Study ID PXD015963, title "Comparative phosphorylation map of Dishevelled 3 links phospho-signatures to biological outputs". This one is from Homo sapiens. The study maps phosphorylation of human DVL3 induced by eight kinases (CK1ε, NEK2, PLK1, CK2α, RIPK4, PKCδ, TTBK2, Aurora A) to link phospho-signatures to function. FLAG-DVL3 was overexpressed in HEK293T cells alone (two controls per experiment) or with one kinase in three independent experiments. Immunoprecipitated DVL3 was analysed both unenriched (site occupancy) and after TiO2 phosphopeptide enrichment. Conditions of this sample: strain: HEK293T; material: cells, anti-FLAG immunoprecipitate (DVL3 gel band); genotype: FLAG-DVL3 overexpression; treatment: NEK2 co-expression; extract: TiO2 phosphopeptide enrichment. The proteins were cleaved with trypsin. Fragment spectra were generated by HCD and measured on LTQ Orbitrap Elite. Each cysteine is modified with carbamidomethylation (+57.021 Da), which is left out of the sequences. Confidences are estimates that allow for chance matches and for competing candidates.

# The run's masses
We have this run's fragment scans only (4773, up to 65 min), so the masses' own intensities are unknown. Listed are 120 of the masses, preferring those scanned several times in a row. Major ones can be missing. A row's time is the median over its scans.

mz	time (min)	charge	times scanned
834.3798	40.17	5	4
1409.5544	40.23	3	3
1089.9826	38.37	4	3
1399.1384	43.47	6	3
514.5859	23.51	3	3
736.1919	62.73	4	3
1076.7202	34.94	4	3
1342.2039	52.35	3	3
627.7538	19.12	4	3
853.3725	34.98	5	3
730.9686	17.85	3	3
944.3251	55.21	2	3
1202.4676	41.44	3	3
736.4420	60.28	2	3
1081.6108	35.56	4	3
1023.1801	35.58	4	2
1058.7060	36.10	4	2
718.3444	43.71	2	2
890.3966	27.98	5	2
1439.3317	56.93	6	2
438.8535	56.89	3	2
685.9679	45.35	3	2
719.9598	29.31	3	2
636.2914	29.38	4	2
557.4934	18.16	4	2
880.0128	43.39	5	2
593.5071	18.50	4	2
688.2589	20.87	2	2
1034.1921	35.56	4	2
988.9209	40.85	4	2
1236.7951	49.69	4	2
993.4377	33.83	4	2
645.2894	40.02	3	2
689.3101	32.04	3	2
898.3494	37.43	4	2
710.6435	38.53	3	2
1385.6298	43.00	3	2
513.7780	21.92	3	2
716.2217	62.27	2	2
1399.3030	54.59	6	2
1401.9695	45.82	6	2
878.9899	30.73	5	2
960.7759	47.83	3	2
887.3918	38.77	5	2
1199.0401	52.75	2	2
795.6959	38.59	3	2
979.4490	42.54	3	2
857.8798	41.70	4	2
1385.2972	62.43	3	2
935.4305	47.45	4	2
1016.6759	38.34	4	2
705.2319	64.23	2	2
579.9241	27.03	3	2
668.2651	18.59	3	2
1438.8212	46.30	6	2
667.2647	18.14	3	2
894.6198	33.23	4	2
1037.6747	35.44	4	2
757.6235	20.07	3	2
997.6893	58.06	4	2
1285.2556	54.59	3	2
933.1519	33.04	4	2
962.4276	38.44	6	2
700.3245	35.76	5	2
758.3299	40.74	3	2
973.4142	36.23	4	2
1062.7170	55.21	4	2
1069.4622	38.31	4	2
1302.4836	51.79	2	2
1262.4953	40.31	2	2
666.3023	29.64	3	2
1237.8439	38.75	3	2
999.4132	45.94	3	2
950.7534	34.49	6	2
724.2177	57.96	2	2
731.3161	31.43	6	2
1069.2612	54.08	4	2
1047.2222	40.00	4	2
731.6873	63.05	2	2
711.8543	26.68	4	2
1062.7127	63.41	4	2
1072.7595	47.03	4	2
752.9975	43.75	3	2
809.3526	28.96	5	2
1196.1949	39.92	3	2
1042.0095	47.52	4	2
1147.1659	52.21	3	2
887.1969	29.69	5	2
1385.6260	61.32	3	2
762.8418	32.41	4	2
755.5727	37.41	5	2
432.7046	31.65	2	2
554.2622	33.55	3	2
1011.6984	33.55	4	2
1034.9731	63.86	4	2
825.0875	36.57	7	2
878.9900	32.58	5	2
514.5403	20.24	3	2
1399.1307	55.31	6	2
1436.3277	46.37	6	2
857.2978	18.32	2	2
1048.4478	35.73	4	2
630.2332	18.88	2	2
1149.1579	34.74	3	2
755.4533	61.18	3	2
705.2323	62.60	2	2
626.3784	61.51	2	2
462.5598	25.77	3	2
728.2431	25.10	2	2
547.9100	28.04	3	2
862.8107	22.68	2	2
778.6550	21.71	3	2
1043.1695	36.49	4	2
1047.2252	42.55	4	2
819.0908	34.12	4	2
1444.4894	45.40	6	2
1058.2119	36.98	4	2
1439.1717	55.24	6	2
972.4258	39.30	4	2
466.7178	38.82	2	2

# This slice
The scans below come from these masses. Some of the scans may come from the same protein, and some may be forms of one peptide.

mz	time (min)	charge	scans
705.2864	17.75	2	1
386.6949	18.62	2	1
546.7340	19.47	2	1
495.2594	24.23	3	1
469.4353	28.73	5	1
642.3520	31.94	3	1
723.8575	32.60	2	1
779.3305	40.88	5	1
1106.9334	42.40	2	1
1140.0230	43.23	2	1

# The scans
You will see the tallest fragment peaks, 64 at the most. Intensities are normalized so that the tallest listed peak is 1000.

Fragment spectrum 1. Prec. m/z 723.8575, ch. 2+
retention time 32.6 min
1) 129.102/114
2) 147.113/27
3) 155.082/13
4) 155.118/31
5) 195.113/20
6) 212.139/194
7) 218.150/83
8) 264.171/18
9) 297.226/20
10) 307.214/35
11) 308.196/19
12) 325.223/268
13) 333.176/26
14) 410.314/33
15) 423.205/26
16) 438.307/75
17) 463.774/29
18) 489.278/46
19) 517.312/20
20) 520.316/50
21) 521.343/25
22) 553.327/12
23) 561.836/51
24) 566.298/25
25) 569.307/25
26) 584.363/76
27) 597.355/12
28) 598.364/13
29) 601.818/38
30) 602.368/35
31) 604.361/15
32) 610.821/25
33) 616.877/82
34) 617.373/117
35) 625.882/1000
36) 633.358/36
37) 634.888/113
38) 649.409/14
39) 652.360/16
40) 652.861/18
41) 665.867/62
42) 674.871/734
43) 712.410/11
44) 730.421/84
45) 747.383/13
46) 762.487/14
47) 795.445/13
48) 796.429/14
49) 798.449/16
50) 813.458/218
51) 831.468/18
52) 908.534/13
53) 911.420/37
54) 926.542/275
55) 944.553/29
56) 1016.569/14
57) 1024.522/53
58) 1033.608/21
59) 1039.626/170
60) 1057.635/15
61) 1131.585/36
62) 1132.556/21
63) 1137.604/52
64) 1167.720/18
Identified fragments: 147.113 = y1 +K | 218.150 = y2 +A | 333.176 = y3 +D | 489.278 = y4 +R | 602.368 = y5 +L | 730.421 = y6 +Q | 1024.522 = y8 +IT(ph) | 1137.604 = y9 +L | 569.307 = y9++ | 633.358 = y10++ +K | 423.205 = b3 +T(ph)KL | 129.102 = y1-H2O | 712.410 = y6-H2O | 813.458 = y7-H3PO4 | 926.542 = y8-H3PO4 | 463.774 = y8-H3PO4++ | 1039.626 = y9-H3PO4 | 520.316 = y9-H3PO4++ | 1167.720 = y10-H3PO4 | 212.139 = b2-H3PO4 | 325.223 = b3-H3PO4 | 438.307 = b4-H3PO4 | 747.383 = b6-H3PO4 | 1016.569 = b8-H3PO4 | 1131.585 = b9-H3PO4 | 566.298 = b9-H3PO4++ | 601.818 = b10-H3PO4++ | 674.871 = precursor-H3PO4++
Likeliest peptide: T(ph)KLIT(ph)QLRDAK [99%]
Protein: Golgin subfamily A member 4 (GOLGA4, Q13439)

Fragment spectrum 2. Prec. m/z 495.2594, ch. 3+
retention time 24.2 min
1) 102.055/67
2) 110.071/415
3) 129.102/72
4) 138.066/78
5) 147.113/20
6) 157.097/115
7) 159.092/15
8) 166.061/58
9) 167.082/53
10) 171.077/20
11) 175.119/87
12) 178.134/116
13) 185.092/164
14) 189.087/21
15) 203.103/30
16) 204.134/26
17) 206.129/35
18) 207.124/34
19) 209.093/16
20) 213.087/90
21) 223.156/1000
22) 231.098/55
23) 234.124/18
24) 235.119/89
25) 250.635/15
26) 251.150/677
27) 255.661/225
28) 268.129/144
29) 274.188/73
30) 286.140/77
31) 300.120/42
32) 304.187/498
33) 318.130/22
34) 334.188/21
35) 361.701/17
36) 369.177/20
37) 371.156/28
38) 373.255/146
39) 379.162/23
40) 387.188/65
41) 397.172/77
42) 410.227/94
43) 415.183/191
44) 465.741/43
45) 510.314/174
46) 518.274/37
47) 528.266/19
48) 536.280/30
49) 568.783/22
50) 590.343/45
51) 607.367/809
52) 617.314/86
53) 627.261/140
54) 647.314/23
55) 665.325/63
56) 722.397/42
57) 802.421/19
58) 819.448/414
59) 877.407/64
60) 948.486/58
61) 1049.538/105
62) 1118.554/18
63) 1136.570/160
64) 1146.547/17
Identified fragments: 175.119 = y1 +R | 274.188 = y2 +V | 373.255 = y3 +V | 510.314 = y4 +H | 255.661 = y4++ | 607.367 = y5 +P | 304.187 = y5++ | 722.397 = y6 +D | 361.701 = y6++ | 819.448 = y7 +P | 410.227 = y7++ | 948.486 = y8 +E | 1049.538 = y9 +T | 1136.570 = y10 +S | 568.783 = y10++ | 617.314 = y11++ +P | 251.150 = b2 +HL | 536.280 = b5 +PST | 665.325 = b6 +E | 877.407 = b8 +PD | 590.343 = y5-NH3 | 802.421 = y7-NH3 | 465.741 = y8-H2O++ | 1118.554 = y10-H2O | 518.274 = b5-H2O | 647.314 = b6-H2O | 223.156 = a2 | 157.097 = internal PS-CO | 167.082 = internal PS-H2O | 171.077 = internal ST-H2O | 185.092 = internal PS | 189.087 = internal ST | 203.103 = internal TE-CO | 207.124 = internal PH-CO | 213.087 = internal PD | 231.098 = internal TE | 235.119 = internal PH | 268.129 = internal PST-H2O | 286.140 = internal PST | 300.120 = internal STE-H2O | 318.130 = internal STE | 334.188 = internal PHV | 415.183 = internal PSTE | 627.261 = internal PSTEPD | 102.055 = imm(E) | 110.071 = imm(H)
Likeliest peptide: HLPSTEPDPHVVR [99%]
Protein: Heterogeneous nuclear ribonucleoprotein U-like protein 1 (HNRNPUL1, Q9BUJ2)

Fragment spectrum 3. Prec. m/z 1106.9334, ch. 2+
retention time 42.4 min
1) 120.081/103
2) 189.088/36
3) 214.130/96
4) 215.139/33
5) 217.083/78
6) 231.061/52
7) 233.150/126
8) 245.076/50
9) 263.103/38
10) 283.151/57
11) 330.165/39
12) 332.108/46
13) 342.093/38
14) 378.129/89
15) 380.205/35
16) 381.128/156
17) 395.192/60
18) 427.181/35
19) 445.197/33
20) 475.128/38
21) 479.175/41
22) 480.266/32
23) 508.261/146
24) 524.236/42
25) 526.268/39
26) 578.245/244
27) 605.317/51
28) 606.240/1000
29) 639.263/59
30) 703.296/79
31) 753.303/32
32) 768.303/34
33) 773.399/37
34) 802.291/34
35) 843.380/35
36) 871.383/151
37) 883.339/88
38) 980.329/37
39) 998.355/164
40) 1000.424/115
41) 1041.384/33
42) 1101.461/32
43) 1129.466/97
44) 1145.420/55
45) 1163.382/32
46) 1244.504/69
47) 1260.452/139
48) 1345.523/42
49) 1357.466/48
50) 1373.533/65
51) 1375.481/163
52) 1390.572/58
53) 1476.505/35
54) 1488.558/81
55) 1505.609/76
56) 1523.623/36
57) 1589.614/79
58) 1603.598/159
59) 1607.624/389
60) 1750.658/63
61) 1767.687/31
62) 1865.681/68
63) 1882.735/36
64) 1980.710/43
Identified fragments: 233.150 = y2 +TL | 1607.624 = y14 | 214.130 = b2 +GR | 381.128 = b3 +S(ph) | 606.240 = b5 +PQ | 703.296 = b6 +P | 871.383 = b8 +PA | 1000.424 = b9 +E | 1129.466 = b10 +E | 1244.504 = b11 +D | 1373.533 = b12 +E | 1488.558 = b13 +D | 1603.598 = b14 +D | 802.291 = b14++ | 1750.658 = b15 +F | 1865.681 = b16 +D | 1980.710 = b17 +D | 1041.384 = b18++ +T | 215.139 = y2-H2O | 330.165 = y3-H2O | 445.197 = y4-H2O | 1589.614 = y14-H2O | 283.151 = b3-H3PO4 | 380.205 = b4-H3PO4 | 508.261 = b5-H3PO4 | 605.317 = b6-H3PO4 | 773.399 = b8-H3PO4 | 1390.572 = b13-H3PO4 | 1505.609 = b14-H3PO4 | 753.303 = b14-H3PO4++ | 1882.735 = b17-H3PO4 | 578.245 = a5 | 189.088 = internal DT-CO | 217.083 = internal DT | 231.061 = internal DD | 245.076 = internal ED | 263.103 = internal DF | 332.108 = internal DDT | 378.129 = internal DDF | 395.192 = internal PPAE | 427.181 = internal PAEE | 475.128 = internal DEDD | 479.175 = internal FDDT | 524.236 = internal PPAEE | 639.263 = internal PPAEED | 120.081 = imm(F)
Likeliest peptide: GRS(ph)PQPPAEEDEDDFDDTL [99%]
Protein: Heterogeneous nuclear ribonucleoprotein U-like protein 1 (HNRNPUL1, Q9BUJ2)

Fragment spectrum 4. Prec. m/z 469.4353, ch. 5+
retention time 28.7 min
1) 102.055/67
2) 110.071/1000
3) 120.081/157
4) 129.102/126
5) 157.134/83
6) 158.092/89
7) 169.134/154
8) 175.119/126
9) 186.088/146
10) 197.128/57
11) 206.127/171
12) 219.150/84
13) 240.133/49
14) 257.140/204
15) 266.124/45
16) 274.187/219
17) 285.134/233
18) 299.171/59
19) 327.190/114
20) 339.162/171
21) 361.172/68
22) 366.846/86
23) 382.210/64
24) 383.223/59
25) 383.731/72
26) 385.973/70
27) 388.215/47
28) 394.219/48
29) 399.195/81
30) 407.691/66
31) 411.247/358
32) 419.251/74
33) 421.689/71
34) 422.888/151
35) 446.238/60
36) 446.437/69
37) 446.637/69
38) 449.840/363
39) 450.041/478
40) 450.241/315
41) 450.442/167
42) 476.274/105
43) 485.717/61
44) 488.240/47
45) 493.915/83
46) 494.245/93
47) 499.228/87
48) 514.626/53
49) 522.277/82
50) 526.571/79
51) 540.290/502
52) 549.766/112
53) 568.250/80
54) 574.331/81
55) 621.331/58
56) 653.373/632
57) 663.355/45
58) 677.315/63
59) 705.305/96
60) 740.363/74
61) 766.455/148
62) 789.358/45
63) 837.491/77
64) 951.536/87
Identified fragments: 175.119 = y1 +R | 274.187 = y2 +V | 411.247 = y3 +H | 206.127 = y3++ | 540.290 = y4 +E | 653.373 = y5 +I | 327.190 = y5++ | 766.455 = y6 +I | 383.731 = y6++ | 837.491 = y7 +A | 419.251 = y7++ | 951.536 = y8 +N | 476.274 = y8++ | 574.331 = y10++ +PV | 383.223 = y10+++ | 285.134 = b2 +HF | 499.228 = b4 +VD | 789.358 = b13++ | 526.571 = b13+++ | 158.092 = y1-NH3 | 394.219 = y3-NH3 | 522.277 = y4-H2O | 568.250 = b5-H3PO4 | 705.305 = b6-H3PO4 | 421.689 = b7-H3PO4++ | 485.717 = b8-H3PO4++ | 549.766 = b9-H3PO4++ | 740.363 = b13-H3PO4++ | 257.140 = a2 | 449.840 = precursor-H3PO4^5 | 169.134 = internal PV-CO | 186.088 = internal NA | 197.128 = internal PV | 266.124 = internal HQ | 299.171 = internal NAI | 382.210 = internal PVNA | 102.055 = imm(E) | 110.071 = imm(H) | 120.081 = imm(F) | 450.041 = precursor-H3PO4^5 M+1 | 450.241 = precursor-H3PO4^5 M+2 | 450.442 = precursor-H3PO4^5 M+3
Likeliest peptide: HFVDS(ph)HHQKPVNAIIEHVR [99%]
Protein: Staphylococcal nuclease domain-containing protein 1 (SND1, Q7KZF4)

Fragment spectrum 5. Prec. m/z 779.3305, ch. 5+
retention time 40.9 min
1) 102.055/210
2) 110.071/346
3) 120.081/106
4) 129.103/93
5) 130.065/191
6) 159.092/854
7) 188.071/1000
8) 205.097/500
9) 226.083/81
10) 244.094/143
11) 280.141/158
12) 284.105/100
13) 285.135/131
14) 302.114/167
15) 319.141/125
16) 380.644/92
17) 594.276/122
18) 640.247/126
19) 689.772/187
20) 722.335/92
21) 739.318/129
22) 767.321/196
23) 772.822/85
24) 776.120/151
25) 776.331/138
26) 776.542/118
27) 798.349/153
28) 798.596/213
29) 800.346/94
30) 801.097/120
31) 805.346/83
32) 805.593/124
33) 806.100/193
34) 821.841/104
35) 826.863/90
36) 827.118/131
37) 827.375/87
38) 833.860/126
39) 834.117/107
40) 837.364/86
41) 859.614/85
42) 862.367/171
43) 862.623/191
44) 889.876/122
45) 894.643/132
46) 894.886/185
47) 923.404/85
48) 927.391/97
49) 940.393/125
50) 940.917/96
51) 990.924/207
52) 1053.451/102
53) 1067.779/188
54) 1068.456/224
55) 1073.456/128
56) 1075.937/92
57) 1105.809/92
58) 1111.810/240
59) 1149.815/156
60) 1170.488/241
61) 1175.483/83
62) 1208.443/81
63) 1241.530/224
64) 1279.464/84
Identified fragments: nothing assigned
Likeliest peptide: no peptide assigned

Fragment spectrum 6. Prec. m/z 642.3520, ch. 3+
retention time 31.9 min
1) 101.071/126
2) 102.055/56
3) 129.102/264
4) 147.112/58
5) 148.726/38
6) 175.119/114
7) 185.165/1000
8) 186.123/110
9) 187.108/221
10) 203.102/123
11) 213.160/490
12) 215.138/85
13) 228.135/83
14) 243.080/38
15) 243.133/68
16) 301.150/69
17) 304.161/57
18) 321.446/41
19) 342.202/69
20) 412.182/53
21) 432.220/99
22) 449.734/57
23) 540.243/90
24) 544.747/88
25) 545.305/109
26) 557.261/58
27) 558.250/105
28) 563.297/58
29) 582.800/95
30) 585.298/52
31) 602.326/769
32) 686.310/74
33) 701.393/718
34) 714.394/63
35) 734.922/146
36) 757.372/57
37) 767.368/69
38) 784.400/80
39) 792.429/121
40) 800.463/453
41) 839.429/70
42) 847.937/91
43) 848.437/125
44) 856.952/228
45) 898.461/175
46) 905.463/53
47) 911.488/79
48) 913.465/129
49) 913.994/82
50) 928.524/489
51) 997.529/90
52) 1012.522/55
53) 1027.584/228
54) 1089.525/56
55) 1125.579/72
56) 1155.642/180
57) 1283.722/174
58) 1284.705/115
Identified fragments: 175.119 = y1 +R | 304.161 = y2 +E | 432.220 = y3 +Q | 545.305 = y4 +L | 602.326 = y5 +G | 701.393 = y6 +V | 800.463 = y7 +V | 928.524 = y8 +Q | 1027.584 = y9 +V | 1155.642 = y10 +Q | 1283.722 = y11 +Q | 734.922 = y13++ +GK | 792.429 = y14++ +D | 856.952 = y15++ +E | 213.160 = b2 +VL | 342.202 = b3 +E | 898.461 = b8 | 449.734 = b8++ | 997.529 = b9 +V | 1125.579 = b10 +Q | 563.297 = b10++ | 585.298 = y5-NH3 | 911.488 = y8-NH3 | 847.937 = y15-H2O++ | 848.437 = y15-NH3++ | 185.165 = a2 | 186.123 = internal GK | 215.138 = internal LE-CO | 228.135 = internal QV | 243.133 = internal LE | 301.150 = internal DGK | 101.071 = imm(Q) | 102.055 = imm(E)
Likeliest peptide: VLEDGKQQVQVVGLQER [99%]
Protein: Kinesin-like protein KIF2A (KIF2A, O00139)

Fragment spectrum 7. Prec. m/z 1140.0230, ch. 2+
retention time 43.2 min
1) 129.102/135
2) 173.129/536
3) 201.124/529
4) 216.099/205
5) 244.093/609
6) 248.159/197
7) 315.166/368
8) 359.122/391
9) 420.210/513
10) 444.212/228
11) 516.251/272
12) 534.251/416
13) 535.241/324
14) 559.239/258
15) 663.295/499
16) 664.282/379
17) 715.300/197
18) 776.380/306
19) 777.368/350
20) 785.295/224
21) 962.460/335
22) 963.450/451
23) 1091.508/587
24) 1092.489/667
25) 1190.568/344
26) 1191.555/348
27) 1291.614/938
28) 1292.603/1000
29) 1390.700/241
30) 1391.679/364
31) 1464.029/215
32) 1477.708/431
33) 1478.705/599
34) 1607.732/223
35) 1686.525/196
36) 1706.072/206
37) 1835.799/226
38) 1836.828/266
Identified fragments: 248.159 = y2 +TK | 420.210 = y4 +GD | 534.251 = y5 +N | 663.295 = y6 +E | 776.380 = y7 +I | 962.460 = y8 +W | 1091.508 = y9 +E | 1190.568 = y10 +V | 1291.614 = y11 +T | 1390.700 = y12 +V | 1477.708 = y13 +S | 1835.799 = y16 +DNE | 201.124 = b2 +SL | 315.166 = b3 +N | 444.212 = b4 +E | 559.239 = b5 +D | 129.102 = y1-H2O | 516.251 = y5-H2O | 785.295 = b7-NH3 | 173.129 = a2 | 216.099 = internal NE-CO | 244.093 = internal NE | 359.122 = internal NED | 1478.705 = y13 M+1
Likeliest peptide: SLNEDNESVTVEWIENGDTK [99%]
Protein: Kinesin-like protein KIF2A (KIF2A, O00139)

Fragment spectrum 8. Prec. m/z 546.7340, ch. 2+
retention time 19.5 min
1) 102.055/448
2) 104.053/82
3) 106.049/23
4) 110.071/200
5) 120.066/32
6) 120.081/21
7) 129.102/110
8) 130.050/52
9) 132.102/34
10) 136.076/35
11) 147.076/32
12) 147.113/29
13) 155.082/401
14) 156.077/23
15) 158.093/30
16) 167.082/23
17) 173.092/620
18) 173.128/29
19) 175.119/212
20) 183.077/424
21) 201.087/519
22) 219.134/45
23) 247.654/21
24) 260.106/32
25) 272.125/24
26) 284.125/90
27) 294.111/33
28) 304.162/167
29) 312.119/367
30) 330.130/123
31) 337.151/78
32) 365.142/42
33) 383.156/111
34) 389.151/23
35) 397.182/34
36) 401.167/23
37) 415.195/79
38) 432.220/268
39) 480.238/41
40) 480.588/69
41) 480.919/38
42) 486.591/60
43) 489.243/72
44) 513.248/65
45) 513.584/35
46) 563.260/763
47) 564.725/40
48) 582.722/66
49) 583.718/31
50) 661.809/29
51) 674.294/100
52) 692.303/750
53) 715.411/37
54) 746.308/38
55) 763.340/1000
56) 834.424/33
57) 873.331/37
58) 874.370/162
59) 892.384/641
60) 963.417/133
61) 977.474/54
Identified fragments: 175.119 = y1 +R | 304.162 = y2 +E | 432.220 = y3 +Q | 563.260 = y4 +M | 692.303 = y5 +E | 763.340 = y6 +A | 892.384 = y7 +E | 963.417 = y8 +A | 201.087 = b2 +EA | 330.130 = b3 +E | 401.167 = b4 +A | 158.093 = y1-NH3 | 415.195 = y3-NH3 | 674.294 = y5-H2O | 746.308 = y6-NH3 | 874.370 = y7-H2O | 183.077 = b2-H2O | 312.119 = b3-H2O | 383.156 = b4-H2O | 102.055 = a1 | 173.092 = a2 | 260.106 = internal MQ | 272.125 = internal AEA | 389.151 = internal EMQ | 104.053 = imm(M)
Likeliest peptide: EAEAEMQER [99%]
Protein: Protein MCM10 homolog (MCM10, Q7L590)

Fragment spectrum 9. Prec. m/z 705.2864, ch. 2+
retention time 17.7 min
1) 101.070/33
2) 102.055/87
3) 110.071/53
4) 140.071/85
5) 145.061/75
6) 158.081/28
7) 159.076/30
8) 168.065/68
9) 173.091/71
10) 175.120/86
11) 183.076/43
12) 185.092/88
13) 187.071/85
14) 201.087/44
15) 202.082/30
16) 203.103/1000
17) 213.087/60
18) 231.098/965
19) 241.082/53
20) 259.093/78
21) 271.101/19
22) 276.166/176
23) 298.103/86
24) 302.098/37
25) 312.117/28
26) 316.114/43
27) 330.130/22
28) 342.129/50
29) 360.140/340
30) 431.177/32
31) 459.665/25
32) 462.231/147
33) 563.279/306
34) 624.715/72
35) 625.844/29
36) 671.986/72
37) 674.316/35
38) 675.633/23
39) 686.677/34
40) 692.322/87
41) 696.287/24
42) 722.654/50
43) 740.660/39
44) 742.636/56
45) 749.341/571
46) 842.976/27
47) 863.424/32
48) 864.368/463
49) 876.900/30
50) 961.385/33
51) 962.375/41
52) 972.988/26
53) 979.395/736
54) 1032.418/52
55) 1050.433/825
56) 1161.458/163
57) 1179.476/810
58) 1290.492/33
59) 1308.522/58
Identified fragments: 175.120 = y1 +R | 276.166 = y2 +T | 462.231 = y4 +GE | 563.279 = y5 +T | 692.322 = y6 +E | 749.341 = y7 +G | 864.368 = y8 +D | 979.395 = y9 +D | 1050.433 = y10 +A | 1179.476 = y11 +E | 1308.522 = y12 +E | 231.098 = b2 +TE | 360.140 = b3 +E | 431.177 = b4 +A | 674.316 = y6-H2O | 961.385 = y9-H2O | 962.375 = y9-NH3 | 1032.418 = y10-H2O | 1161.458 = y11-H2O | 213.087 = b2-H2O | 342.129 = b3-H2O | 203.103 = a2 | 696.287 = precursor-H2O++ | 159.076 = internal TG | 173.091 = internal EA-CO | 183.076 = internal EA-H2O | 187.071 = internal AD | 201.087 = internal EA | 241.082 = internal EE-H2O | 259.093 = internal EE | 298.103 = internal EAD-H2O | 302.098 = internal ADD | 312.117 = internal EEA-H2O | 316.114 = internal EAD | 330.130 = internal EEA | 102.055 = imm(E)
Likeliest peptide: TEEADDGETGETR [99%]
Protein: Protein MCM10 homolog (MCM10, Q7L590)

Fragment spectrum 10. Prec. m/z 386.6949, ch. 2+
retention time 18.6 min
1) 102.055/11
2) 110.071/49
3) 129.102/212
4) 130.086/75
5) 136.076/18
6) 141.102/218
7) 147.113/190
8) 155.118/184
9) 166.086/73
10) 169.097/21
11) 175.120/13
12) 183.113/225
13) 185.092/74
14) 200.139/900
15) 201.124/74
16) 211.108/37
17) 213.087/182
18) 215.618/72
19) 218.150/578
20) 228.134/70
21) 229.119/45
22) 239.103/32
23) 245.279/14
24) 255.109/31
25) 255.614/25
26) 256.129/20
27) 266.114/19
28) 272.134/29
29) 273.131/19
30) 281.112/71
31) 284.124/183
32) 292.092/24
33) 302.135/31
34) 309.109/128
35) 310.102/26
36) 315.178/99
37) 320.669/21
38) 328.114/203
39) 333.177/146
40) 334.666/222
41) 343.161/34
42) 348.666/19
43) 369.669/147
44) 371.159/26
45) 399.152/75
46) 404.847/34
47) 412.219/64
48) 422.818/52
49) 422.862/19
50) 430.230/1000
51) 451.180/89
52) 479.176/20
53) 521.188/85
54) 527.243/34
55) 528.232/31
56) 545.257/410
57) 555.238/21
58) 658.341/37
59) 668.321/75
Identified fragments: 147.113 = y1 +K | 218.150 = y2 +A | 333.177 = y3 +D | 430.230 = y4 +P | 215.618 = y4++ | 545.257 = y5 +D | 273.131 = y5++ | 658.341 = y6 +I | 228.134 = b2 +NI | 343.161 = b3 +D | 555.238 = b5 +PD | 129.102 = y1-H2O | 130.086 = y1-NH3 | 201.124 = y2-NH3 | 412.219 = y4-H2O | 527.243 = y5-H2O | 528.232 = y5-NH3 | 320.669 = y6-H2O++ | 211.108 = b2-NH3 | 200.139 = a2 | 185.092 = internal DP-CO | 213.087 = internal DP | 229.119 = internal ID | 284.124 = internal PDA | 328.114 = internal DPD | 399.152 = internal DPDA
Likeliest peptide: NIDPDAK [99%]
Protein: Endoplasmin (HSP90B1, P14625)

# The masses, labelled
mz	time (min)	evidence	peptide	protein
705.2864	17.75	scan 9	TEEADDGETGETR	MCM10
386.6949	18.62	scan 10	NIDPDAK	HSP90B1
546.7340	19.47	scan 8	EAEAEMQER	MCM10
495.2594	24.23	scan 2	HLPSTEPDPHVVR	HNRNPUL1
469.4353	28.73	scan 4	HFVDS(ph)HHQKPVNAIIEHVR	SND1
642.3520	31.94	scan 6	VLEDGKQQVQVVGLQER	KIF2A
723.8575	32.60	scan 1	T(ph)KLIT(ph)QLRDAK	GOLGA4
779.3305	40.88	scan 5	no label	-
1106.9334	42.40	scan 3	GRS(ph)PQPPAEEDEDDFDDTL	HNRNPUL1
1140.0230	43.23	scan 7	SLNEDNESVTVEWIENGDTK	KIF2A

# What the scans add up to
- Scans 2 and 3: 2 peptides of Heterogeneous nuclear ribonucleoprotein U-like protein 1 (HNRNPUL1, Q9BUJ2). These scans cover residues 192-210 and 271-283 of its 856 residues.
- Scans 6 and 7: 2 peptides of Kinesin-like protein KIF2A (KIF2A, O00139). These scans cover residues 31-50 and 386-402 of its 706 residues.
- Scans 8 and 9: 2 peptides of Protein MCM10 homolog (MCM10, Q7L590). These scans cover residues 56-68 and 747-755 of its 875 residues.